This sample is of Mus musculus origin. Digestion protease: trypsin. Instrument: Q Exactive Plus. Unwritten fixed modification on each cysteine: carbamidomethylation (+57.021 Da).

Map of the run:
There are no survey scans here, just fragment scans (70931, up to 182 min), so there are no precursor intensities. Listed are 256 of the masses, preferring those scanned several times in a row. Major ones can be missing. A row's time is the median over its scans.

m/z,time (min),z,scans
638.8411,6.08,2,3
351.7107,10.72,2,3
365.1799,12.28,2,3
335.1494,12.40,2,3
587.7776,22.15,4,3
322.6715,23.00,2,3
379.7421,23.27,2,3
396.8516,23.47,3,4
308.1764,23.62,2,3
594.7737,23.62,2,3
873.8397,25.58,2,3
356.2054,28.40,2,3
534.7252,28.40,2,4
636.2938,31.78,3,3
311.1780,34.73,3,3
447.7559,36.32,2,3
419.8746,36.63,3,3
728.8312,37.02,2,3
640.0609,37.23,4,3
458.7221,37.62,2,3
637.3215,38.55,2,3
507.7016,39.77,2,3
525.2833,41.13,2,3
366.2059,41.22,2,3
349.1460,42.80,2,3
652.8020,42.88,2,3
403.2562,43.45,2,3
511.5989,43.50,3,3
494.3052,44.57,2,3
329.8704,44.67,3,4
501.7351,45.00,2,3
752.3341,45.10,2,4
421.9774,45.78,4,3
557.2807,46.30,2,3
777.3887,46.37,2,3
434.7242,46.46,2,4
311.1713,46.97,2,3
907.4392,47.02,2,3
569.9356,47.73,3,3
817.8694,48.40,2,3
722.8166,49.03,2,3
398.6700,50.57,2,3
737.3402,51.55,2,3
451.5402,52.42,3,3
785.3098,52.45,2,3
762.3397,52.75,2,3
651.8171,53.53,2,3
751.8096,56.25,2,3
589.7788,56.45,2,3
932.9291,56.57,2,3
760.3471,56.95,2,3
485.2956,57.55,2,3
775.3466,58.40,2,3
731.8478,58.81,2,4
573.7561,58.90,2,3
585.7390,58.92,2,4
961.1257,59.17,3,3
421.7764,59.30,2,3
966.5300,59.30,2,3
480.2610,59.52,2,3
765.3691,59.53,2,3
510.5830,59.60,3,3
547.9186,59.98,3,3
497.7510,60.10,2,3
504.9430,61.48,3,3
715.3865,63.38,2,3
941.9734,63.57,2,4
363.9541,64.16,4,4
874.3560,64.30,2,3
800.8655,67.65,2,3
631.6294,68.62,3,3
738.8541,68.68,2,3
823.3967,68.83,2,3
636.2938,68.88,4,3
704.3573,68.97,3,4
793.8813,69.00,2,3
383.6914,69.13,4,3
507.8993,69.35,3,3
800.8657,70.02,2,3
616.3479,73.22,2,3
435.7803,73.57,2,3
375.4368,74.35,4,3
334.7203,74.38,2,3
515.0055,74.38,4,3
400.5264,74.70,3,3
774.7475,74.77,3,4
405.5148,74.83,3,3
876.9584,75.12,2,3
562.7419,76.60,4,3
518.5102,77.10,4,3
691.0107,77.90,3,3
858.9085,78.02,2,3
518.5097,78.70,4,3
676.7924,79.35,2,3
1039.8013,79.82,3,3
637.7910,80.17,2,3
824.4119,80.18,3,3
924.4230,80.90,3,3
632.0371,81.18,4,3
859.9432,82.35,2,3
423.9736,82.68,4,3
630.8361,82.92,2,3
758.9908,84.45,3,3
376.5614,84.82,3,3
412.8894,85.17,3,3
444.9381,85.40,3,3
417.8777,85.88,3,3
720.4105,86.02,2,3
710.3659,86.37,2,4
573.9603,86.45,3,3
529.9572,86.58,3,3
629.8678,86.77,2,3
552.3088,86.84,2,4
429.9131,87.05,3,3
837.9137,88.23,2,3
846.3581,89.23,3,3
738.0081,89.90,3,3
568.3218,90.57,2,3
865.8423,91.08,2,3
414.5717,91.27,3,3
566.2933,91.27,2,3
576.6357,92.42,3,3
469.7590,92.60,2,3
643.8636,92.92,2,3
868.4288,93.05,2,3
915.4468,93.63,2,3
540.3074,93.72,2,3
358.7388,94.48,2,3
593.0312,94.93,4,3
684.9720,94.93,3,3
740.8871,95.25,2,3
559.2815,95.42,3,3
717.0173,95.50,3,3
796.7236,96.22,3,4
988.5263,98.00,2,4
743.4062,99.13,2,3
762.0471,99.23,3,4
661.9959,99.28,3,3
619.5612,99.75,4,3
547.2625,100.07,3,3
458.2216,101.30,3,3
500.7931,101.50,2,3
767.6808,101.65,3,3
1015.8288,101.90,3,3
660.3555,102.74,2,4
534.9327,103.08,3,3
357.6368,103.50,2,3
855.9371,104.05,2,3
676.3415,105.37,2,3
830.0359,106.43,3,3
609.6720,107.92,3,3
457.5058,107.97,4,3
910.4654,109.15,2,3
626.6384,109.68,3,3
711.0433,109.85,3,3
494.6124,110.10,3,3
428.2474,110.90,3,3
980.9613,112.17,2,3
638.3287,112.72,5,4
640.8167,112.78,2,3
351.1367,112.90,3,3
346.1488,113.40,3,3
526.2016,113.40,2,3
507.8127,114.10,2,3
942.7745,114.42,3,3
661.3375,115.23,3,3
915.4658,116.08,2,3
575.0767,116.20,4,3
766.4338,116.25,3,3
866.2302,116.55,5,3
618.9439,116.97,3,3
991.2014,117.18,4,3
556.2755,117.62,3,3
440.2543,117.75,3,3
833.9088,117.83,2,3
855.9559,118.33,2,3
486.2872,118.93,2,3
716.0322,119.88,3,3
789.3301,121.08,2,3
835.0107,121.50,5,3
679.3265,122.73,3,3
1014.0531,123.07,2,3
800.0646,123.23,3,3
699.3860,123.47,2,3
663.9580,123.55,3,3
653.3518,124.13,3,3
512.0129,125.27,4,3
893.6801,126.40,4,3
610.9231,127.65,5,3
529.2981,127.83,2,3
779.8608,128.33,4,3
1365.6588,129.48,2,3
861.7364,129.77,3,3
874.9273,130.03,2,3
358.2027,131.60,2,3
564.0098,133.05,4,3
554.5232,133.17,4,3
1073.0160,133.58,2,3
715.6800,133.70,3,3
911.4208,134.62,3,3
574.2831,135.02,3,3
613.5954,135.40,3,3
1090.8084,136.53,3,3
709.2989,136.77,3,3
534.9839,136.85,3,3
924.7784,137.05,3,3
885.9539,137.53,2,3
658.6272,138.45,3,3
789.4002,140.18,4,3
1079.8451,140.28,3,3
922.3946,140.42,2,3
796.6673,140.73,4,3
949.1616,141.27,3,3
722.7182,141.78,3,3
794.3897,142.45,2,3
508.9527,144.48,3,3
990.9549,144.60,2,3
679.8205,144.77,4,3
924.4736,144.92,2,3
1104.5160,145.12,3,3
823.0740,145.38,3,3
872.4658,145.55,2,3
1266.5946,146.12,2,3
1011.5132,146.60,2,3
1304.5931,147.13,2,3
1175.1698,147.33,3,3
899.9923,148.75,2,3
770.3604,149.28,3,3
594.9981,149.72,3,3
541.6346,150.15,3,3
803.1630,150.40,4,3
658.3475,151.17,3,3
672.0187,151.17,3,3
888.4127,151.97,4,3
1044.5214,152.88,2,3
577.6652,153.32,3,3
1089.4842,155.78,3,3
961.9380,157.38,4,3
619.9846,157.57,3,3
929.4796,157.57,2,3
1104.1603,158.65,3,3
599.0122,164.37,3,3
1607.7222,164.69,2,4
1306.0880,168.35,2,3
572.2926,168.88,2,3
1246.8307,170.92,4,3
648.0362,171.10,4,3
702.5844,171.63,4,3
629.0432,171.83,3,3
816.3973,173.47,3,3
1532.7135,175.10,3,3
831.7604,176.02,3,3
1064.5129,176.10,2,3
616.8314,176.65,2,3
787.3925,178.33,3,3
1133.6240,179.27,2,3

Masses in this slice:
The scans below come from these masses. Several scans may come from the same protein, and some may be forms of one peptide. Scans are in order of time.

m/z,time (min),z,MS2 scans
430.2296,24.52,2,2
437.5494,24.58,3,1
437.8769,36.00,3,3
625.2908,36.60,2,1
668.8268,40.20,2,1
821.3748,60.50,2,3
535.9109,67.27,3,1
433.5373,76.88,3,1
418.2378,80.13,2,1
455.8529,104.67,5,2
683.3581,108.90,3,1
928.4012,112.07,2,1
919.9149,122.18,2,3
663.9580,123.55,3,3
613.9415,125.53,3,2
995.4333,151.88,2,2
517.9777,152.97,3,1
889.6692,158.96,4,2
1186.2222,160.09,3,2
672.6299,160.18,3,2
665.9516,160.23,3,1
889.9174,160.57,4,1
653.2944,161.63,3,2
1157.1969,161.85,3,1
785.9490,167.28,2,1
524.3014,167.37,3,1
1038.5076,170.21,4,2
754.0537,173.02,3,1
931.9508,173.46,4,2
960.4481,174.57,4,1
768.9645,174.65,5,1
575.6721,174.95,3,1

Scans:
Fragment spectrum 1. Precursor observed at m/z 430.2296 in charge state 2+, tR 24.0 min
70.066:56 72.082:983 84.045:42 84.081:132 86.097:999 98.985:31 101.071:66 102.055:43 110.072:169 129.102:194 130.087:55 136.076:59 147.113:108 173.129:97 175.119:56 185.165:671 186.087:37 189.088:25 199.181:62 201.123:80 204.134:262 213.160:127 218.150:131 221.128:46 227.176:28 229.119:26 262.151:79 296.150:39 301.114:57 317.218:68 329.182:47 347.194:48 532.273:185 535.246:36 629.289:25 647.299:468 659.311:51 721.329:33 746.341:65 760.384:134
What each peak is:
  147.113 y1
  218.150 y2
  347.194 y3
  532.273 y5
  647.299 y6
  760.384 y7
  213.160 b2
  129.102 y1-H2O
  130.087 y1-NH3
  201.123 y2-NH3
  329.182 y3-H2O
  629.289 y6-H2O
  185.165 a2
  186.087 internal GQ
  229.119 internal LD
  301.114 internal DGQ
  72.082 Imm-V
  84.045 Imm-E-H2O
  84.081 Imm-K-NH3
  86.097 Imm-L/I
  101.071 Imm-Q
  102.055 Imm-E
Leading candidate: VLDGQEAK
Conf.: confident, 99%
Not ruled out: none close
From: Methylglutaconyl-CoA hydratase, mitochondrial (Auh, Q9JLZ3)

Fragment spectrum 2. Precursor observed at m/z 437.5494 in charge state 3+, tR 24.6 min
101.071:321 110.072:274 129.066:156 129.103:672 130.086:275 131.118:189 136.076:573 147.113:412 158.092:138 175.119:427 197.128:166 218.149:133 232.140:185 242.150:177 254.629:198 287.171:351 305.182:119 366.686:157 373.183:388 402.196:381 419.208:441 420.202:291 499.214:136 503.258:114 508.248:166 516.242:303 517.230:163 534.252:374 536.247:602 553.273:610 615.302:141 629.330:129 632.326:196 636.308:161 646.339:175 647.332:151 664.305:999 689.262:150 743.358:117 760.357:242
What each peak is:
  147.113 y1
  218.149 y2
  305.182 y3
  534.252 y5
  647.332 y6
  373.183 b3
  536.247 b4
  664.305 b5
  129.103 y1-H2O
  130.086 y1-NH3
  287.171 y3-H2O
  402.196 y4-H2O
  516.242 y5-H2O
  517.230 y5-NH3
  629.330 y6-H2O
  760.357 b6-NH3
  508.248 a4
  636.308 a5
  242.150 internal QL
  101.071 Imm-Q
  136.076 Imm-Y
Leading candidate: SREYQLNDSAK
Conf.: confident, 99%
Not ruled out: none close
From: Guanine nucleotide-binding protein G(o) subunit alpha (Gnao1, P18872)

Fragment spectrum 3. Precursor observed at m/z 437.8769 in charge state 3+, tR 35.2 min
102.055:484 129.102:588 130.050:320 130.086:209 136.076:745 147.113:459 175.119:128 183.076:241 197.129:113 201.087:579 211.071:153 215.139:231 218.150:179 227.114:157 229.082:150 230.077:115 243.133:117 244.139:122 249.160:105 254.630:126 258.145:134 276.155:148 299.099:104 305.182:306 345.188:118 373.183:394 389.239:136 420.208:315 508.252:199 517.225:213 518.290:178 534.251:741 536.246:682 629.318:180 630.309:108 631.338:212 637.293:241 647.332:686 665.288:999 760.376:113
Relative to scan 2, the neutral mass is about 0.98 Da heavier. The peaks in common include scan 2's b3, b4, y1, y2, y3, y5 and y6. Shifted by that mass: that scan's b5 to 665.288.
What each peak is:
  147.113 y1
  218.150 y2
  305.182 y3
  420.208 y4
  534.251 y5
  647.332 y6
  244.139 b2
  373.183 b3
  536.246 b4
  665.288 b5
  129.102 y1-H2O
  130.086 y1-NH3
  517.225 y5-NH3
  629.318 y6-H2O
  630.309 y6-NH3
  227.114 b2-NH3
  345.188 a3
  508.252 a4
  637.293 a5
  215.139 internal Q[+0.9840]L-CO
  230.077 internal ND
  243.133 internal Q[+0.9840]L
  102.055 Imm-E
  136.076 Imm-Y
Leading candidate: SREYQ[+0.9840]LNDSAK
Conf.: confident, 99%
Not ruled out: none close
From: Guanine nucleotide-binding protein G(o) subunit alpha (Gnao1, P18872)

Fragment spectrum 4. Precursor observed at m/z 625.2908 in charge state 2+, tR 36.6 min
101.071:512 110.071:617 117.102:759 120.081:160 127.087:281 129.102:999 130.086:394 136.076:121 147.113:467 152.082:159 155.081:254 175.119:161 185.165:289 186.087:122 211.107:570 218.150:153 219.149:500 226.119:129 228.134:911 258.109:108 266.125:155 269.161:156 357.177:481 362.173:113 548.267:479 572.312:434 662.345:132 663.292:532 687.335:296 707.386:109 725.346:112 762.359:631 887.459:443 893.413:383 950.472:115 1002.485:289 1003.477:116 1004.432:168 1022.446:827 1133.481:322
What each peak is:
  147.113 y1
  218.150 y2
  548.267 y5
  663.292 y6
  762.359 y7
  1022.446 y9
  228.134 b2
  357.177 b3
  129.102 y1-H2O
  130.086 y1-NH3
  266.125 y5-NH3(2+)
  1004.432 y9-H2O
  1133.481 y10-NH3
  211.107 b2-NH3
  258.109 internal QE
  101.071 Imm-Q
Leading candidate: VQEMVDSNEAK
Conf.: confident, 99%
Not ruled out: none close
From: GTPase-activating protein and VPS9 domain-containing protein 1 (Gapvd1, Q6PAR5)

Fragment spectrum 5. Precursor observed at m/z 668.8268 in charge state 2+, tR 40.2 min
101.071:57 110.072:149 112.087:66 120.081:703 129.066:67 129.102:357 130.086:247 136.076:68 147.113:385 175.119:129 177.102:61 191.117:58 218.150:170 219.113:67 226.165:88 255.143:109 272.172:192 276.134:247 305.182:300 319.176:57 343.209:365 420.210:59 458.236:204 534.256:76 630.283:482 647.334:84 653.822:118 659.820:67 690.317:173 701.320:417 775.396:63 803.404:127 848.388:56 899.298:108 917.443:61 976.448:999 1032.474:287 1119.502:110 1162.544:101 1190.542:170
Compared with scan 2, this peptide measures about 26.01 Da heavier. Recurring here: scan 2's y1, y2, y3, y5 and y6. Shifted by that mass: that scan's b5 to 690.317.
What each peak is:
  147.113 y1
  218.150 y2
  305.182 y3
  420.210 y4
  534.256 y5
  647.334 y6
  775.396 y7
  690.317 b5
  803.404 b6
  917.443 b7
  1032.474 b8
  1119.502 b9
  1190.542 b10
  129.102 y1-H2O
  130.086 y1-NH3
  1162.544 a10
  659.820 parent-H2O(2+)
  101.071 Imm-Q
  112.087 Imm-R-NH3
  136.076 Imm-Y
Leading candidate: [+26.0157]-SREYQLNDSAK
Conf.: tentative, 60%
Not ruled out: other [tentative, 40%]
From: Guanine nucleotide-binding protein G(o) subunit alpha (Gnao1, P18872), if the peptide is right

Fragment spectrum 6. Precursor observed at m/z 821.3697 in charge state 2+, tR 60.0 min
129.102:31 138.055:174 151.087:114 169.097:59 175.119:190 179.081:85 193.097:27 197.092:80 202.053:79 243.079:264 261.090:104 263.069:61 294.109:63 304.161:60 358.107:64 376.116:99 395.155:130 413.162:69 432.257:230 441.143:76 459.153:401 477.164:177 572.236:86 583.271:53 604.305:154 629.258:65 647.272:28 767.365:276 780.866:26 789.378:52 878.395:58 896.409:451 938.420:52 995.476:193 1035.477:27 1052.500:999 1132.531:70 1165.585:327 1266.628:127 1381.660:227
What each peak is:
  175.119 y1
  304.161 y2
  432.257 y3
  604.305 y5
  767.365 y6
  896.409 y7
  995.476 y8
  1052.500 y9
  1165.585 y10
  1266.628 y11
  1381.660 y12
  261.090 b2
  376.116 b3
  477.164 b4
  647.272 b6
  878.395 y7-H2O
  1035.477 y9-NH3
  197.092 b2-CH4SO
  243.079 b2-H2O
  358.107 b3-H2O
  459.153 b4-H2O
  572.236 b5-H2O
  583.271 b6-CH4SO
  629.258 b6-H2O
  789.378 parent-CH4SO(2+)
  263.069 internal M[+15.9949]D
Leading candidate: [+42.0106]-AM[+15.9949]DTLGVEYGDKER
Conf.: fairly confident, 90%
Not ruled out: none close
From: Guanine nucleotide-binding protein G(o) subunit alpha (Gnao1, P18872)

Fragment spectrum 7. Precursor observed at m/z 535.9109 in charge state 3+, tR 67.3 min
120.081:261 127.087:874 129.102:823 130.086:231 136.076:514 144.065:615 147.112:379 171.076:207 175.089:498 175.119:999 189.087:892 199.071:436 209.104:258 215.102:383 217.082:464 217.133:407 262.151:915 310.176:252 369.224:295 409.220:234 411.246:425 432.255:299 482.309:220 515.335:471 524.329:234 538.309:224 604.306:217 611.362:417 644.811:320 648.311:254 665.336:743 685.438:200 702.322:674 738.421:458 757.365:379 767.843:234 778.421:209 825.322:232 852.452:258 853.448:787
What each peak is:
  175.119 y1
  432.255 y3
  604.306 y5
  644.811 y11(2+)
  702.322 y12(2+)
  767.843 y13(2+)
  175.089 a2
  136.076 Imm-Y
Leading candidate: AMDTLGVEYGDKER and a sodium ion in place of a proton (+21.982 Da), position not fixed by the fragments
Conf.: tentative, 40%
Not ruled out: other [tentative, 60%]
From: Guanine nucleotide-binding protein G(o) subunit alpha (Gnao1, P18872), if the peptide is right

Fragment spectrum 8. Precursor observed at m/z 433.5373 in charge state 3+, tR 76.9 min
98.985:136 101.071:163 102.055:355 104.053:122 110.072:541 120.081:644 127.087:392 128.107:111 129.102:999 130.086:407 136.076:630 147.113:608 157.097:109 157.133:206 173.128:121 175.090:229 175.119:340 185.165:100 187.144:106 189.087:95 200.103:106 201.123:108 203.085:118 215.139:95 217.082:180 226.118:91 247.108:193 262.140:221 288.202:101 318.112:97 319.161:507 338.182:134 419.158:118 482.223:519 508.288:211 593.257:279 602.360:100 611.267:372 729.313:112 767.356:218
What each peak is:
  147.113 y1
  262.140 y2
  319.161 y3
  482.223 y4
  611.267 y5
  767.356 y7
  203.085 b2
  318.112 b3
  419.158 b4
  129.102 y1-H2O
  130.086 y1-NH3
  593.257 y5-H2O
  175.090 a2
  157.097 internal GV
  187.144 internal TL-CO
  189.087 internal DT-CO
  215.139 internal TL
  217.082 internal DT
  102.055 Imm-E
  104.053 Imm-M
  136.076 Imm-Y
Leading candidate: AMDTLGVEYGDK
Conf.: confident, 99%
Not ruled out: none close
From: Guanine nucleotide-binding protein G(o) subunit alpha (Gnao1, P18872)

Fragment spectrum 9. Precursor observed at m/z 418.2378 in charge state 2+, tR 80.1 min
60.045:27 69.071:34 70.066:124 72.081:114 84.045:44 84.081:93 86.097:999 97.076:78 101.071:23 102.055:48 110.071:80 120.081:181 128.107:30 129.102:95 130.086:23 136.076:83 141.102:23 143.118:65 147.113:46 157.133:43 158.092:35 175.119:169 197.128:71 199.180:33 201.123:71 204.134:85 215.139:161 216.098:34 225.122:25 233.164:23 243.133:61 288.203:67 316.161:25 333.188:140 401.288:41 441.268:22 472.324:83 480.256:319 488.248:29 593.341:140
What each peak is:
  175.119 y1
  333.188 y3
  480.256 y4
  593.341 y5
  243.133 b2
  158.092 y1-NH3
  316.161 y3-NH3
  225.122 b2-H2O
  102.055 a1
  215.139 a2
  60.045 Imm-S
  84.045 Imm-E-H2O
  86.097 Imm-L/I
  120.081 Imm-F
Leading candidate: ELIFSAR
Conf.: leaning, 70%
Not ruled out: other [doubtful, 30%]
From: Methylglutaconyl-CoA hydratase, mitochondrial (Auh, Q9JLZ3), if the peptide is right

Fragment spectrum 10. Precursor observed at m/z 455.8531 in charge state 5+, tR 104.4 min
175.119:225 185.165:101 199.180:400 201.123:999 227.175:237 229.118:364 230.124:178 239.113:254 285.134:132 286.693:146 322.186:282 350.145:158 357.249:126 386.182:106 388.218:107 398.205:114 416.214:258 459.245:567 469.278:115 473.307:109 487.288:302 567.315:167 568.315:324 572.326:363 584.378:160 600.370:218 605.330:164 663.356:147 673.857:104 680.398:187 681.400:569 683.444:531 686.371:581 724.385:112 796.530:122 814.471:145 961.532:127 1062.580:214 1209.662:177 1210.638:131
What each peak is:
  175.119 y1
  322.186 y2
  459.245 y3
  230.124 y3(2+)
  572.326 y4
  686.371 y5
  814.471 y6
  961.532 y7
  1062.580 y8
  1209.662 y9
  605.330 y9(2+)
  673.857 y10(2+)
  724.385 y11(2+)
  487.288 b5
  600.370 b6
  469.278 b5-H2O
  386.182 internal THF
  388.218 internal KTTG
Leading candidate: VKTTGIVETHFTFKNLHFR
Conf.: confident, 99%
Not ruled out: none close
From: Guanine nucleotide-binding protein G(o) subunit alpha (Gnao1, P18872)

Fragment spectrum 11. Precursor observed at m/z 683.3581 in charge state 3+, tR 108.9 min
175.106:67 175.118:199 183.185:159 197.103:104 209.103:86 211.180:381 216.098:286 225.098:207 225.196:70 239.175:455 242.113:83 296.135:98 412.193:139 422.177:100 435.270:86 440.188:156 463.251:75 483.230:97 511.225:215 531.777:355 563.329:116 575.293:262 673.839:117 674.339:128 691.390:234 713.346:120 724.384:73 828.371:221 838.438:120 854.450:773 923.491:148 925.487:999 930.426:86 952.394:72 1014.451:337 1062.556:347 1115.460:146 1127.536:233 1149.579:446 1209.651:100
Compared with scan 10, the neutral mass is about 227.18 Da lighter. Shared peaks include scan 10's y1, y9 and y11(2+).
What each peak is:
  175.118 y1
  1209.651 y9
  724.384 y11(2+)
  838.438 y13(2+)
  923.491 y15(2+)
  242.113 b3-H2O
  175.106 a2
Leading candidate: TTGIVETHFTFKNLHFR
Conf.: fairly confident, 90%
Not ruled out: none close
From: Guanine nucleotide-binding protein G(o) subunit alpha (Gnao1, P18872)

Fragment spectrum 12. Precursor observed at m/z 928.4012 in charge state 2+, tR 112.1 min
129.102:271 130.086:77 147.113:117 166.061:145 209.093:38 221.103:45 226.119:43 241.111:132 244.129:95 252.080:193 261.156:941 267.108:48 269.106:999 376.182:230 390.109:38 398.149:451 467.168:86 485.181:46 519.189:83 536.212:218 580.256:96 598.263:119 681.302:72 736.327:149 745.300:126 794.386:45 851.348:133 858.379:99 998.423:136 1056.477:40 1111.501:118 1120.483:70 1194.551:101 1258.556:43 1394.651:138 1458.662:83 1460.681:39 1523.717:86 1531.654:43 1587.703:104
What each peak is:
  147.113 y1
  261.156 y2
  376.182 y3
  536.212 y4
  736.327 y6
  851.348 y7
  998.423 y8
  1111.501 y9
  1458.662 y12
  1587.703 y13
  269.106 b2
  398.149 b3
  485.181 b4
  598.263 b5
  745.300 b6
  858.379 b7
  1120.483 b9
  129.102 y1-H2O
  130.086 y1-NH3
  244.129 y2-NH3
  519.189 y4-NH3
  1194.551 y10-CH4SO
  467.168 b4-H2O
  580.256 b5-H2O
  681.302 b6-CH4SO
  794.386 b7-CH4SO
  1056.477 b9-CH4SO
  1531.654 b13-CH4SO
  241.111 a2
  267.108 internal HE
  390.109 internal CN[+0.9840]N
Leading candidate: MHESLM[+15.9949]LFDSICN[+0.9840]NK
Conf.: confident, 98%
Not ruled out: none close
From: Guanine nucleotide-binding protein G(o) subunit alpha (Gnao1, P18872)

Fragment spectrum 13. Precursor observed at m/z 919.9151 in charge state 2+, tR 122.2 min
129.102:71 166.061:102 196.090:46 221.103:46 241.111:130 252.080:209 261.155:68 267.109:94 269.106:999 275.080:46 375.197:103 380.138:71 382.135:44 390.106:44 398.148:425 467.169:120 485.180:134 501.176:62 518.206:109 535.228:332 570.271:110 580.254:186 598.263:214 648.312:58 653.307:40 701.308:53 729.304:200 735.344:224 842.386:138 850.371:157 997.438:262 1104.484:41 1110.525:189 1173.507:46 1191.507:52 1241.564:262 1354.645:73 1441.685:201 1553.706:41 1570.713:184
Relative to scan 12, this peptide measures about 16.97 Da lighter. The peaks in common include scan 12's b2, b3, b4, b5 and y2. Moved by the same mass: scan 12's y12 to 1441.685, y13 to 1570.713.
What each peak is:
  261.155 y2
  375.197 y3
  535.228 y4
  648.312 y5
  735.344 y6
  850.371 y7
  997.438 y8
  1110.525 y9
  1241.564 y10
  1354.645 y11
  1441.685 y12
  1570.713 y13
  269.106 b2
  398.148 b3
  485.180 b4
  598.263 b5
  729.304 b6
  842.386 b7
  1104.484 b9
  1191.507 b10
  129.102 y1-H2O
  518.206 y4-NH3
  1553.706 y13-NH3
  380.138 b3-H2O
  467.169 b4-H2O
  580.254 b5-H2O
  1173.507 b10-H2O
  241.111 a2
  570.271 a5
  701.308 a6
  267.109 internal HE
  275.080 internal CN
Leading candidate: MHESLMLFDSICNNK
Conf.: confident, 99%
Not ruled out: none close
From: Guanine nucleotide-binding protein G(o) subunit alpha (Gnao1, P18872)

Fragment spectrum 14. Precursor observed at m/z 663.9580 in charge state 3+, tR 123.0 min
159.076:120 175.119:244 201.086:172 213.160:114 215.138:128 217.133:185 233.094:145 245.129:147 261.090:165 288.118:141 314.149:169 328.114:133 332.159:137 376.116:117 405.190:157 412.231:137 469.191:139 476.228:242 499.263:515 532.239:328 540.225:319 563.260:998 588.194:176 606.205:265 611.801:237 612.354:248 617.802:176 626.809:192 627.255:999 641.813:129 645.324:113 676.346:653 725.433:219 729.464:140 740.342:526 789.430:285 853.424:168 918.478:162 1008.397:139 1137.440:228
What each peak is:
  175.119 y1
  469.191 y3
  540.225 y4
  627.255 y5
  740.342 y6
  853.424 y7
  261.090 b2
  376.116 b3
  606.205 b5
  1008.397 b9
  1137.440 b10
  405.190 y3-CH4SO
  476.228 y4-CH4SO
  563.260 y5-CH4SO
  676.346 y6-CH4SO
  789.430 y7-CH4SO
  588.194 b5-H2O
  233.094 a2
  288.118 internal SAE
  314.149 internal PFS-H2O
  332.159 internal PFS
  532.239 internal PFSAE
  645.324 internal PFSAEL
Leading candidate: MEDTEPFSAELLSAM[+15.9949]M[+15.9949]R
Conf.: confident, 99%
Not ruled out: none close
From: Guanine nucleotide-binding protein G(o) subunit alpha (Gnao1, P18872)

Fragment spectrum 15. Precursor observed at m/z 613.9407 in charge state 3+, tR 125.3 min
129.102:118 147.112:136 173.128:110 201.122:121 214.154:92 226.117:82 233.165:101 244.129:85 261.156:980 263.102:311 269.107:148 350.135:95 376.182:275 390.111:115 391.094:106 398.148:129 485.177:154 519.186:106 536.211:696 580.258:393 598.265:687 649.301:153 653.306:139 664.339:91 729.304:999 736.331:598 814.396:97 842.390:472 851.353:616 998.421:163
Relative to scan 13, the neutral mass is about 0.98 Da heavier. Recurring here: that scan's b2, b3, b4, b5, b6, b7 and y2. Shifted by that mass: scan 13's y3 to 376.182, y4 to 536.211, y5 to 649.301, y6 to 736.331, y7 to 851.353.
What each peak is:
  147.112 y1
  261.156 y2
  376.182 y3
  536.211 y4
  649.301 y5
  736.331 y6
  851.353 y7
  998.421 y8
  269.107 b2
  398.148 b3
  485.177 b4
  598.265 b5
  729.304 b6
  842.390 b7
  129.102 y1-H2O
  244.129 y2-NH3
  519.186 y4-NH3
  580.258 b5-H2O
  814.396 a7
  173.128 internal SL-CO
  201.122 internal SL
  263.102 internal FD
  350.135 internal FDS
Leading candidate: MHESLMLFDSICN[+0.9840]NK
Conf.: fairly confident, 90%
Not ruled out: MHESLMLFDSICNN[+0.9840]K [doubtful, 5%]
From: Guanine nucleotide-binding protein G(o) subunit alpha (Gnao1, P18872)

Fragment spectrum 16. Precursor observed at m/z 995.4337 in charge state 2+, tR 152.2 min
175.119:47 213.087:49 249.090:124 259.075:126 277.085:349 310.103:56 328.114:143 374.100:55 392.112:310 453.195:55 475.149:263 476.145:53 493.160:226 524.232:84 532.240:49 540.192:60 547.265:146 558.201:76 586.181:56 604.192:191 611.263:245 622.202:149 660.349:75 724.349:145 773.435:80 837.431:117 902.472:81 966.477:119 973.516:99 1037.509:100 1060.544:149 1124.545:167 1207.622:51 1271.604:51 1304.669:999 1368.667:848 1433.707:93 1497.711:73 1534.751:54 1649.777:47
What each peak is:
  175.119 y1
  453.195 y3
  524.232 y4
  611.263 y5
  724.349 y6
  837.431 y7
  966.477 y8
  1037.509 y9
  1124.545 y10
  1271.604 y11
  1368.667 y12
  1497.711 y13
  277.085 b2
  392.112 b3
  493.160 b4
  622.202 b5
  547.265 y5-CH4SO
  660.349 y6-CH4SO
  773.435 y7-CH4SO
  902.472 y8-CH4SO
  973.516 y9-CH4SO
  1060.544 y10-CH4SO
  1207.622 y11-CH4SO
  1304.669 y12-CH4SO
  1433.707 y13-CH4SO
  1534.751 y14-CH4SO
  1649.777 y15-CH4SO
  213.087 b2-CH4SO
  259.075 b2-H2O
  328.114 b3-CH4SO
  374.100 b3-H2O
  475.149 b4-H2O
  558.201 b5-CH4SO
  604.192 b5-H2O
  249.090 a2
  532.240 internal PFSAE
Leading candidate: M[+15.9949]EDTEPFSAELLSAMM[+15.9949]R
Conf.: tentative, 55%
Not ruled out: M[+15.9949]EDTEPFSAELLSAM[+15.9949]MR [tentative, 40%]
From: Guanine nucleotide-binding protein G(o) subunit alpha (Gnao1, P18872)

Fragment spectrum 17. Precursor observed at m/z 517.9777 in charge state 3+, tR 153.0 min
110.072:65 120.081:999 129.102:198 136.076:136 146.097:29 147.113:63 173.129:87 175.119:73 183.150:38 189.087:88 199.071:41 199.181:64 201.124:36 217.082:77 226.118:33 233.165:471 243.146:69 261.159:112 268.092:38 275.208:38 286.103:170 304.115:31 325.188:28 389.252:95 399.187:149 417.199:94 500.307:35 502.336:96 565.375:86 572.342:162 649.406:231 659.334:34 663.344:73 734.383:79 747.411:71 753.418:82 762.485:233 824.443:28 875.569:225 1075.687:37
What each peak is:
  147.113 y1
  275.208 y2
  389.252 y3
  502.336 y4
  649.406 y5
  762.485 y6
  875.569 y7
  1075.687 y9
  261.159 b2
  129.102 y1-H2O
  243.146 b2-H2O
  659.334 b6-H2O
  233.165 a2
  173.129 internal SI-CO
  189.087 internal TS
  199.071 internal DT-H2O
  201.124 internal SI
  217.082 internal DT
  286.103 internal DTS-H2O
  304.115 internal DTS
  417.199 internal IDTS
  120.081 Imm-F
Leading candidate: FIDTSIILFLNKK
Conf.: confident, 99%
Not ruled out: none close
From: Guanine nucleotide-binding protein G(o) subunit alpha (Gnao1, P18872)

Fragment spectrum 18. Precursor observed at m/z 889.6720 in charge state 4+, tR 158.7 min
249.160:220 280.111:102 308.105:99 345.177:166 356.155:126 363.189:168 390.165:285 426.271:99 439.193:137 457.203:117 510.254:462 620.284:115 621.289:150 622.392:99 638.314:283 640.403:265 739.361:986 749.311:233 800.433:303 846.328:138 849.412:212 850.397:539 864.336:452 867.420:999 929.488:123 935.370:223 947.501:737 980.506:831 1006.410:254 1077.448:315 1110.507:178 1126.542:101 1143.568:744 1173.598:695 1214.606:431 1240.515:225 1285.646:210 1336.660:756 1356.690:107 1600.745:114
What each peak is:
  363.189 y3
  510.254 y4
  638.314 y5
  739.361 y6
  867.420 y7
  980.506 y8
  1143.568 y9
  1214.606 y10
  1285.646 y11
  1356.690 y12
  1600.745 y14
  1110.507 y20(2+)
  426.271 b4
  640.403 b6
  800.433 b7
  947.501 b8
  1173.598 b10
  1336.660 b11
  345.177 y3-H2O
  621.289 y5-NH3
  849.412 y7-H2O
  850.397 y7-NH3
  1126.542 y9-NH3
  622.392 b6-H2O
  929.488 b8-H2O
  280.111 internal CF-CO
  308.105 internal CF
  356.155 internal PGSN
  390.165 internal PEY
  457.203 internal PGSNT
Leading candidate: KSPLTICFPEYPGSNTYEDAAAYIQTQFESK
Conf.: confident, 99%
Not ruled out: none close
From: Guanine nucleotide-binding protein G(o) subunit alpha (Gnao1, P18872)

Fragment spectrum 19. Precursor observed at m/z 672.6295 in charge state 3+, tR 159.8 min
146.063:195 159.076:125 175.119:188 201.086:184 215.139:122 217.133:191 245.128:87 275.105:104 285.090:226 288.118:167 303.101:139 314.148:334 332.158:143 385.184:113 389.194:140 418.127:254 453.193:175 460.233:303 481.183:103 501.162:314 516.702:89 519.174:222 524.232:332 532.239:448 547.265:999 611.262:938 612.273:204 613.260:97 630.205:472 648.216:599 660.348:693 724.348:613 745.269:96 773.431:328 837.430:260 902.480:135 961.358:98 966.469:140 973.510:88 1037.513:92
What each peak is:
  175.119 y1
  453.193 y3
  524.232 y4
  611.262 y5
  724.348 y6
  837.430 y7
  966.469 y8
  1037.513 y9
  303.101 b2
  418.127 b3
  519.174 b4
  648.216 b5
  745.269 b6
  389.194 y3-CH4SO
  460.233 y4-CH4SO
  547.265 y5-CH4SO
  660.348 y6-CH4SO
  773.431 y7-CH4SO
  902.480 y8-CH4SO
  973.510 y9-CH4SO
  285.090 b2-H2O
  501.162 b4-H2O
  630.205 b5-H2O
  961.358 b8-H2O
  146.063 a1
  275.105 a2
  159.076 internal SA
  201.086 internal AE
  217.133 internal PF-CO
  245.128 internal PF
  288.118 internal SAE
  314.148 internal PFS-H2O
  332.158 internal PFS
  532.239 internal PFSAE
Leading candidate: [+42.0106]-MEDTEPFSAELLSAMM[+15.9949]R
Conf.: tentative, 50%
Not ruled out: [+42.0106]-MEDTEPFSAELLSAM[+15.9949]MR [doubtful, 35%]
From: Guanine nucleotide-binding protein G(o) subunit alpha (Gnao1, P18872)

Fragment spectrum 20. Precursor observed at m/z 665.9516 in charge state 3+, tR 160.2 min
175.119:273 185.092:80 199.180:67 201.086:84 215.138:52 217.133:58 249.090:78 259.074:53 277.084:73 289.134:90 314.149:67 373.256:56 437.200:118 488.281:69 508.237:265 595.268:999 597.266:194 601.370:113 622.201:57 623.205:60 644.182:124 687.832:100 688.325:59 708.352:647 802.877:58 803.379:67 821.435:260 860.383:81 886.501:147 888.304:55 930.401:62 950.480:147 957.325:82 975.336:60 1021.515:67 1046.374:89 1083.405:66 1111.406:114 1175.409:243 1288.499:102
What each peak is:
  175.119 y1
  437.200 y3
  508.237 y4
  595.268 y5
  708.352 y6
  821.435 y7
  950.480 y8
  1021.515 y9
  802.877 y14(2+)
  860.383 y15(2+)
  277.084 b2
  644.182 b5
  888.304 b7
  975.336 b8
  1046.374 b9
  1175.409 b10
  1288.499 b11
  289.134 y2-NH3
  259.074 b2-H2O
  957.325 b8-H2O
  249.090 a2
  201.086 internal AE
  803.379 y14(2+) M+1
Leading candidate: M[+15.9949]EDTEPFSAELLSAMMR, carrying a sodium ion in place of a proton (+21.982 Da) at an undetermined site
Conf.: fairly confident, 90%
Not ruled out: none close
From: Guanine nucleotide-binding protein G(o) subunit alpha (Gnao1, P18872)

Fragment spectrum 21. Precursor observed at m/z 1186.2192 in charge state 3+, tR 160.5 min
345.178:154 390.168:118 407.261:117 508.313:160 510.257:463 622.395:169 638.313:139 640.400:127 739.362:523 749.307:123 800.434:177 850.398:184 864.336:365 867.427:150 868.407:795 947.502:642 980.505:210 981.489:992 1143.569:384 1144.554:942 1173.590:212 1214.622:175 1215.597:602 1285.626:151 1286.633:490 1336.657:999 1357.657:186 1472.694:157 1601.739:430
Relative to scan 18, the neutral mass is about 0.98 Da heavier. Shared peaks include scan 18's b6, b7, b8, b10, b11, y4, y5 and y6. Moved by the same mass: that scan's y7 to 868.407, y8 to 981.489, y9 to 1144.554, y10 to 1215.597, y11 to 1286.633.
What each peak is:
  510.257 y4
  638.313 y5
  739.362 y6
  868.407 y7
  981.489 y8
  1144.554 y9
  1215.597 y10
  1286.633 y11
  1357.657 y12
  1472.694 y13
  1601.739 y14
  640.400 b6
  800.434 b7
  947.502 b8
  1173.590 b10
  1336.657 b11
  345.178 y3-H2O
  850.398 y7-H2O
  622.395 b6-H2O
  390.168 internal PEY
Leading candidate: KSPLTICFPEYPGSNTYEDAAAYIQ[+0.9840]TQFESK
Conf.: confident, 98%
Not ruled out: none close
From: Guanine nucleotide-binding protein G(o) subunit alpha (Gnao1, P18872)

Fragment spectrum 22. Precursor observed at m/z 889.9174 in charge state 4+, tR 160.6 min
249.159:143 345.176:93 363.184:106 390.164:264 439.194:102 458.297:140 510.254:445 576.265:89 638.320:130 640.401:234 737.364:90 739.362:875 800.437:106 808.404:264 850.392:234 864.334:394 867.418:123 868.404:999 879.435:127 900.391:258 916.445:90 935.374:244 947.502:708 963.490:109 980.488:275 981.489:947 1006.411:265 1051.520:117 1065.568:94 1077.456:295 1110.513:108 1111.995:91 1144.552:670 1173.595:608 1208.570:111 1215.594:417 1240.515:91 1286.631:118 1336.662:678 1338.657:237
The same neutral mass as scan 21, at another charge and at about the same time. Shared peaks include scan 21's y4, y5, y6, y7, y8, y9, y10 and y11.
What each peak is:
  363.184 y3
  510.254 y4
  638.320 y5
  739.362 y6
  868.404 y7
  981.489 y8
  1144.552 y9
  1215.594 y10
  1286.631 y11
  640.401 b6
  800.437 b7
  947.502 b8
  1173.595 b10
  1336.662 b11
  345.176 y3-H2O
  850.392 y7-H2O
  963.490 y8-H2O
  737.364 b13-NH3(2+)
  390.164 internal PEY
Leading candidate: KSPLTICFPEYPGSNTYEDAAAYIQ[+0.9840]TQFESK
Conf.: fairly confident, 90%
Not ruled out: none close
From: Guanine nucleotide-binding protein G(o) subunit alpha (Gnao1, P18872)

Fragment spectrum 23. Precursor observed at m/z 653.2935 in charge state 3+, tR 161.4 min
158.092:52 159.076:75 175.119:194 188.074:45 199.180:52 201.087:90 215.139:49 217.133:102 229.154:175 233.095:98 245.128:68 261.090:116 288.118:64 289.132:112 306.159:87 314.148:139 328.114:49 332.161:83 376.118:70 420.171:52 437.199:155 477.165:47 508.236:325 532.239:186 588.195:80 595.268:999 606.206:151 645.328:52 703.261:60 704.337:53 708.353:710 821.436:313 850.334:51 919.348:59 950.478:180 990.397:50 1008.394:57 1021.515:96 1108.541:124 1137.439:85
Against scan 14, the neutral mass is about 31.99 Da lighter. Shared peaks include that scan's b2, b3, b5, b9, b10 and y1. Moved by the same mass: that scan's y3 to 437.199, y4 to 508.236, y5 to 595.268, y6 to 708.353, y7 to 821.436.
What each peak is:
  175.119 y1
  306.159 y2
  437.199 y3
  508.236 y4
  595.268 y5
  708.353 y6
  821.436 y7
  950.478 y8
  1021.515 y9
  1108.541 y10
  261.090 b2
  376.118 b3
  477.165 b4
  606.206 b5
  703.261 b6
  850.334 b7
  1008.394 b9
  1137.439 b10
  158.092 y1-NH3
  289.132 y2-NH3
  420.171 y3-NH3
  588.195 b5-H2O
  919.348 b8-H2O
  233.095 a2
  159.076 internal SA
  201.087 internal AE
  217.133 internal PF-CO
  245.128 internal PF
  288.118 internal SAE
  314.148 internal PFS-H2O
  332.161 internal PFS
  532.239 internal PFSAE
  645.328 internal PFSAEL
Leading candidate: MEDTEPFSAELLSAMMR
Conf.: confident, 99%
Not ruled out: none close
From: Guanine nucleotide-binding protein G(o) subunit alpha (Gnao1, P18872)

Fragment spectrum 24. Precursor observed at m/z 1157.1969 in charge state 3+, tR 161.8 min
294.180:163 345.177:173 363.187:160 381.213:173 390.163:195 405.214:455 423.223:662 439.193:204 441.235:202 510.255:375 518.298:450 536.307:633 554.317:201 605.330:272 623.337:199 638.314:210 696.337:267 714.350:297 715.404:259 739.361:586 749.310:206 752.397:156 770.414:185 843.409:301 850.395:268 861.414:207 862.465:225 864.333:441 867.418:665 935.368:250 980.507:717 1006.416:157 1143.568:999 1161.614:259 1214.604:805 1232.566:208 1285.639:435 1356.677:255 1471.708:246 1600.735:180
Compared with scan 18, the neutral mass is about 86.09 Da lighter. The peaks in common include that scan's y6, y7, y8, y9, y10, y11, y12 and y14. Shifted by that mass: that scan's b6 to 554.317 (b5 here), b7 to 714.350 (b6 here), b8 to 861.414 (b7 here).
What each peak is:
  363.187 y3
  510.255 y4
  638.314 y5
  739.361 y6
  867.418 y7
  980.507 y8
  1143.568 y9
  1214.604 y10
  1285.639 y11
  1356.677 y12
  1471.708 y13
  1600.735 y14
  441.235 b4
  554.317 b5
  714.350 b6
  861.414 b7
  345.177 y3-H2O
  850.395 y7-NH3
  423.223 b4-H2O
  536.307 b5-H2O
  696.337 b6-H2O
  843.409 b7-H2O
  1232.566 b10-H2O
  390.163 internal PEY
  405.214 internal YIQ
Leading candidate: [+42.0106]-SPLTICFPEYPGSNTYEDAAAYIQTQFESK
Conf.: fairly confident, 85%
Not ruled out: other [doubtful, 15%]
From: Guanine nucleotide-binding protein G(o) subunit alpha (Gnao1, P18872)

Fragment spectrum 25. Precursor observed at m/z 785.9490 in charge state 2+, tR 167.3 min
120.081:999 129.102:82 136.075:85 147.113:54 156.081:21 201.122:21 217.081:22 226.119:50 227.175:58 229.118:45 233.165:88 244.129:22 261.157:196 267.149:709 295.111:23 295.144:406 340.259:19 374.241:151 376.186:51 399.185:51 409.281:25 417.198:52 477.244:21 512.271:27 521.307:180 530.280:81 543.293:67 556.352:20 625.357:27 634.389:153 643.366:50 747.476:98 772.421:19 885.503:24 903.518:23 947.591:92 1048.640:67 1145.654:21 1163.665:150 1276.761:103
What each peak is:
  147.113 y1
  261.157 y2
  374.241 y3
  521.307 y4
  634.389 y5
  747.476 y6
  947.591 y8
  1048.640 y9
  1163.665 y10
  1276.761 y11
  295.144 b2
  129.102 y1-H2O
  244.129 y2-NH3
  1145.654 y10-H2O
  267.149 a2
  201.122 internal SI
  217.081 internal DT
  227.175 internal II
  229.118 internal ID
  340.259 internal IIL
  376.186 internal FID
  417.198 internal IDTS
  120.081 Imm-F
Leading candidate: FFIDTSIILFLNK
Conf.: confident, 99%
Not ruled out: none close
From: Guanine nucleotide-binding protein G(o) subunit alpha (Gnao1, P18872)

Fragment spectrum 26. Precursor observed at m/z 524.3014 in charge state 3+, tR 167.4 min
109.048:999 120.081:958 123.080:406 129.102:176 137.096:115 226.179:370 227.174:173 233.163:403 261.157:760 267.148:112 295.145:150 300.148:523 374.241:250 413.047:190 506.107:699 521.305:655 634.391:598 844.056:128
Same neutral mass as scan 25, in a different charge state and at about the same time. Recurring here: scan 25's b2, y2, y3, y4 and y5.
What each peak is:
  261.157 y2
  374.241 y3
  521.305 y4
  634.391 y5
  295.145 b2
  129.102 y1-H2O
  267.148 a2
  227.174 internal II
  120.081 Imm-F
Leading candidate: FFIDTSIILFLNK
Conf.: fairly confident, 90%
Not ruled out: none close
From: Guanine nucleotide-binding protein G(o) subunit alpha (Gnao1, P18872)

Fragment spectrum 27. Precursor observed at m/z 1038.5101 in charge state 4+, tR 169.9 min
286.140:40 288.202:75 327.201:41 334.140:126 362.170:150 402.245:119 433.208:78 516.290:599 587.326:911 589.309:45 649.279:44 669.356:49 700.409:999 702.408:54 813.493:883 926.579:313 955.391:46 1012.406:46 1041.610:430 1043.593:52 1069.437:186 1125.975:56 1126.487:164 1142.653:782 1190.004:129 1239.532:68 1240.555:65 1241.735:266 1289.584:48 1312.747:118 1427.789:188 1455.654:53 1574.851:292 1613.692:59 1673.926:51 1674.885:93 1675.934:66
What each peak is:
  288.202 y2
  402.245 y3
  516.290 y4
  587.326 y5
  700.409 y6
  813.493 y7
  926.579 y8
  1041.610 y9
  1142.653 y10
  1241.735 y11
  1312.747 y12
  1427.789 y13
  1574.851 y14
  1673.926 y15
  669.356 b6
  955.391 b16(2+)
  1012.406 b17(2+)
  1069.437 b18(2+)
  1125.975 b19(2+)
  1190.004 b20(2+)
  1239.532 b21(2+)
  1455.654 b25(2+)
  286.140 internal DAV
  327.201 internal QVV
  334.140 internal FDA
  362.170 internal VFD
  433.208 internal VFDA
Leading candidate: SPNKEIYCHMTCATDTNNIQVVFDAVTDIIIANNLR
Conf.: confident, 99%
Not ruled out: none close
From: Guanine nucleotide-binding protein G(o) subunit alpha (Gnao1, P18872)

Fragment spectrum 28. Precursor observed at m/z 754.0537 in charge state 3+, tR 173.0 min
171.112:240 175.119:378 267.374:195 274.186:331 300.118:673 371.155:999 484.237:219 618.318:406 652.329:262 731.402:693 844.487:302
What each peak is:
  175.119 y1
  274.186 y2
  618.318 y5
  731.402 y6
  844.487 y7
  300.118 b3
  371.155 b4
  484.237 b5
  652.329 b7-H2O
  171.112 internal VA
Leading candidate: [+26.0157]-TGDAISVMSEVAQTLLTQDVR
Conf.: tentative, 40%
Not ruled out: other [tentative, 60%]
From: 1-acyl-sn-glycerol-3-phosphate acyltransferase alpha (Agpat1, O35083), if the peptide is right

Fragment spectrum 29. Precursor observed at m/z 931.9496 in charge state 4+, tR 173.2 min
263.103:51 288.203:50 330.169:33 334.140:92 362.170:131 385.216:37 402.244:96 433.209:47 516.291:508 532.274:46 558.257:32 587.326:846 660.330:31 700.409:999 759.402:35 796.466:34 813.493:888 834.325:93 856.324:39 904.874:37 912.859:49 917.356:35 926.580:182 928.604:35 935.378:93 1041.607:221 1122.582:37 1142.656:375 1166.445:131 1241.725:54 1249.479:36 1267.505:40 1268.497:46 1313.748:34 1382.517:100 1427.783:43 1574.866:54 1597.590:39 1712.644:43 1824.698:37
Against scan 27, this peptide measures about 426.24 Da lighter. The peaks in common include scan 27's y6, y7, y8, y9, y10, y11, y13 and y14. Moved by the same mass, divided by the ion's charge: scan 27's b18(2+) to 856.324 (b14(2+) here), b19(2+) to 912.859 (b15(2+) here).
What each peak is:
  288.203 y2
  402.244 y3
  516.291 y4
  587.326 y5
  700.409 y6
  813.493 y7
  926.580 y8
  1041.607 y9
  1142.656 y10
  1241.725 y11
  1427.783 y13
  1574.866 y14
  834.325 b6
  935.378 b7
  1166.445 b9
  1267.505 b10
  1382.517 b11
  1597.590 b13
  856.324 b14(2+)
  912.859 b15(2+)
  385.216 y3-NH3
  796.466 y7-NH3
  917.356 b7-H2O
  1249.479 b10-H2O
  263.103 internal FD
  334.140 internal FDA
  362.170 internal VFD
  433.209 internal VFDA
  1268.497 b10 M+1
Leading candidate: EIYCHMTCATDTNNIQVVFDAVTDIIIANNLR
Conf.: confident, 99%
Not ruled out: none close
From: Guanine nucleotide-binding protein G(o) subunit alpha (Gnao1, P18872)

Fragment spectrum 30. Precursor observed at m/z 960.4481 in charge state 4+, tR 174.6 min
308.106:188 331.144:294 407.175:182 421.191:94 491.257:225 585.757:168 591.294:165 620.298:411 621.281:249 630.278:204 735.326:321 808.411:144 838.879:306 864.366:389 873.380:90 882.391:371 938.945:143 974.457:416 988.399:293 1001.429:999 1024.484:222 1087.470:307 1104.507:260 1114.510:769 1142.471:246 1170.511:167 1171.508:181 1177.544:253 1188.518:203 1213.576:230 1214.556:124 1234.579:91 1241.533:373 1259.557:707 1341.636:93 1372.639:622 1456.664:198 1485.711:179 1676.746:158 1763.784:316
What each peak is:
  491.257 y4
  620.298 y5
  735.326 y6
  864.366 y7
  1001.429 y8
  1114.510 y9
  1213.576 y10
  1341.636 y11
  1456.664 y12
  1676.746 y14
  838.879 y14(2+)
  1763.784 y15
  882.391 y15(2+)
  938.945 y16(2+)
  974.457 y17(2+)
  1177.544 y20(2+)
  873.380 b6
  988.399 b7
  1087.470 b8
  1188.518 b9
  1259.557 b10
  630.278 b10(2+)
  1372.639 b11
  1485.711 b12
  1170.511 b9-H2O
  585.757 b9-H2O(2+)
  1241.533 b10-H2O
  621.281 b10-H2O(2+)
  308.106 internal CF
  331.144 internal CVA
  407.175 internal FCV
  421.191 internal IFC
  1171.508 b9-H2O M+1
Leading candidate: WIHCFEDVTAIIFCVALSGYDQVLHEDETTNR
Conf.: confident, 99%
Not ruled out: none close
From: Guanine nucleotide-binding protein G(o) subunit alpha (Gnao1, P18872)

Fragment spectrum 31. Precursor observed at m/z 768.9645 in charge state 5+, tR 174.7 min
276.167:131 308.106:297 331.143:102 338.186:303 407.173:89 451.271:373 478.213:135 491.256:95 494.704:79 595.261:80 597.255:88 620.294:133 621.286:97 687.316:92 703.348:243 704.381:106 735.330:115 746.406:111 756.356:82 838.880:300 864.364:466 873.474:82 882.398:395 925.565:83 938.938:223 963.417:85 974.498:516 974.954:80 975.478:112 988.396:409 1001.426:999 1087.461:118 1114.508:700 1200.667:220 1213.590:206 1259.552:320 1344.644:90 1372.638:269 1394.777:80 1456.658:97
What each peak is:
  491.256 y4
  620.294 y5
  735.330 y6
  864.364 y7
  1001.426 y8
  1114.508 y9
  1213.590 y10
  1456.658 y12
  838.880 y14(2+)
  882.398 y15(2+)
  938.938 y16(2+)
  597.255 b4
  988.396 b7
  494.704 b7(2+)
  1087.461 b8
  1259.552 b10
  1372.638 b11
  621.286 b10-H2O(2+)
  1344.644 a11
  308.106 internal CF
  331.143 internal CVA
  407.173 internal FCV
  478.213 internal FCVA
Leading candidate: WIHCFEDVTAIIFCVALSGYDQVLHEDETTNR picked at isotope +2
Conf.: confident, 99%
Not ruled out: none close
From: Guanine nucleotide-binding protein G(o) subunit alpha (Gnao1, P18872)

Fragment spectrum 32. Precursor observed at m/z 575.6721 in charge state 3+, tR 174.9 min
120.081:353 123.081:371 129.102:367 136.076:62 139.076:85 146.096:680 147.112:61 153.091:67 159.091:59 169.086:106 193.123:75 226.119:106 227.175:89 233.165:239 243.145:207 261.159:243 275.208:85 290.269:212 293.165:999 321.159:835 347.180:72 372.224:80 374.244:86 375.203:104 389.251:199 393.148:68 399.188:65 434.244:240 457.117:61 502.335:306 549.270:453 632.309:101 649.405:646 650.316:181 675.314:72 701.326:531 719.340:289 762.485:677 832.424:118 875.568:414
Against scan 17, this peptide measures about 173.08 Da heavier. The peaks in common include that scan's y1, y2, y3, y4, y5, y6 and y7. Shifted by that mass: scan 17's b2 to 434.244 (b3 here).
What each peak is:
  147.112 y1
  275.208 y2
  389.251 y3
  502.335 y4
  649.405 y5
  762.485 y6
  875.568 y7
  321.159 b2
  434.244 b3
  549.270 b4
  650.316 b5
  129.102 y1-H2O
  372.224 y3-NH3
  632.309 b5-H2O
  719.340 b6-H2O
  832.424 b7-H2O
  146.096 a1
  293.165 a2
  227.175 internal II
  233.165 internal FI-CO
  243.145 internal NK
  261.159 internal FI
  374.244 internal ILF
  375.203 internal FLN
  120.081 Imm-F
Leading candidate: [+26.0157]-FFIDTSIILFLNKK
Conf.: fairly confident, 90%
Not ruled out: none close
From: Guanine nucleotide-binding protein G(o) subunit alpha (Gnao1, P18872)

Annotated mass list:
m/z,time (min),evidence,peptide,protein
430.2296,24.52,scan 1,VLDGQEAK,Auh
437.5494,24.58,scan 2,SREYQLNDSAK,Gnao1
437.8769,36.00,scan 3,SREYQ[+0.9840]LNDSAK,Gnao1
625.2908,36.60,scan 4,VQEMVDSNEAK,Gapvd1
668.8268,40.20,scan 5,[+26.0157]-SREYQLNDSAK (uncertain),"Gnao1, if the peptide is right"
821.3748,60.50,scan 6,[+42.0106]-AM[+15.9949]DTLGVEYGDKER,Gnao1
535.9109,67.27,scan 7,"AMDTLGVEYGDKER plus a sodium ion in place of a proton (+21.982 Da), site not determined (only a guess)","Gnao1, if the peptide is right"
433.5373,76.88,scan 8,AMDTLGVEYGDK,Gnao1
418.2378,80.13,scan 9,ELIFSAR (uncertain),"Auh, if the peptide is right"
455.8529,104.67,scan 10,VKTTGIVETHFTFKNLHFR,Gnao1
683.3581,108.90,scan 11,TTGIVETHFTFKNLHFR,Gnao1
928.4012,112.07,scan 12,MHESLM[+15.9949]LFDSICN[+0.9840]NK,Gnao1
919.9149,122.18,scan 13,MHESLMLFDSICNNK,Gnao1
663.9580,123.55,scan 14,MEDTEPFSAELLSAM[+15.9949]M[+15.9949]R,Gnao1
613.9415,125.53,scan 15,MHESLMLFDSICN[+0.9840]NK (site uncertain),Gnao1
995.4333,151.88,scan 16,M[+15.9949]EDTEPFSAELLSAMM[+15.9949]R (site uncertain),Gnao1
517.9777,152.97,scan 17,FIDTSIILFLNKK,Gnao1
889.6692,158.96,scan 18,KSPLTICFPEYPGSNTYEDAAAYIQTQFESK,Gnao1
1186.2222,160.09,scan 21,KSPLTICFPEYPGSNTYEDAAAYIQ[+0.9840]TQFESK,Gnao1
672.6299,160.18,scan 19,[+42.0106]-MEDTEPFSAELLSAMM[+15.9949]R (site uncertain),Gnao1
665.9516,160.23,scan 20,"M[+15.9949]EDTEPFSAELLSAMMR, carrying a sodium ion in place of a proton (+21.982 Da) at an undetermined site",Gnao1
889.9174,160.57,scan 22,KSPLTICFPEYPGSNTYEDAAAYIQ[+0.9840]TQFESK,Gnao1
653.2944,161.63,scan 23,MEDTEPFSAELLSAMMR,Gnao1
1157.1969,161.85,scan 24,[+42.0106]-SPLTICFPEYPGSNTYEDAAAYIQTQFESK,Gnao1
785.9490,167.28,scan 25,FFIDTSIILFLNK,Gnao1
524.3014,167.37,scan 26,FFIDTSIILFLNK,Gnao1
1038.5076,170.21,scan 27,SPNKEIYCHMTCATDTNNIQVVFDAVTDIIIANNLR,Gnao1
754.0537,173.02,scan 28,[+26.0157]-TGDAISVMSEVAQTLLTQDVR (only a guess),"Agpat1, if the peptide is right"
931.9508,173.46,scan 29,EIYCHMTCATDTNNIQVVFDAVTDIIIANNLR,Gnao1
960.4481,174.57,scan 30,WIHCFEDVTAIIFCVALSGYDQVLHEDETTNR,Gnao1
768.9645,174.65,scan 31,WIHCFEDVTAIIFCVALSGYDQVLHEDETTNR picked at isotope +2,Gnao1
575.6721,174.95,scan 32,[+26.0157]-FFIDTSIILFLNKK,Gnao1

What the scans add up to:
- Scans 2, 3, 6, 8, 10, 11, 12, 13, 14, 15, 16, 17, 18, 19, 20, 21, 22, 23, 24, 25, 26, 27, 29, 30, 31 and 32: 15 peptides of Guanine nucleotide-binding protein G(o) subunit alpha (Gnao1, P18872). These scans cover residues 87-100, 114-130, 144-154, 180-198, 212-272, 281-311 and 314-349 of its 354 residues. Scans 5 and 7 may belong here too.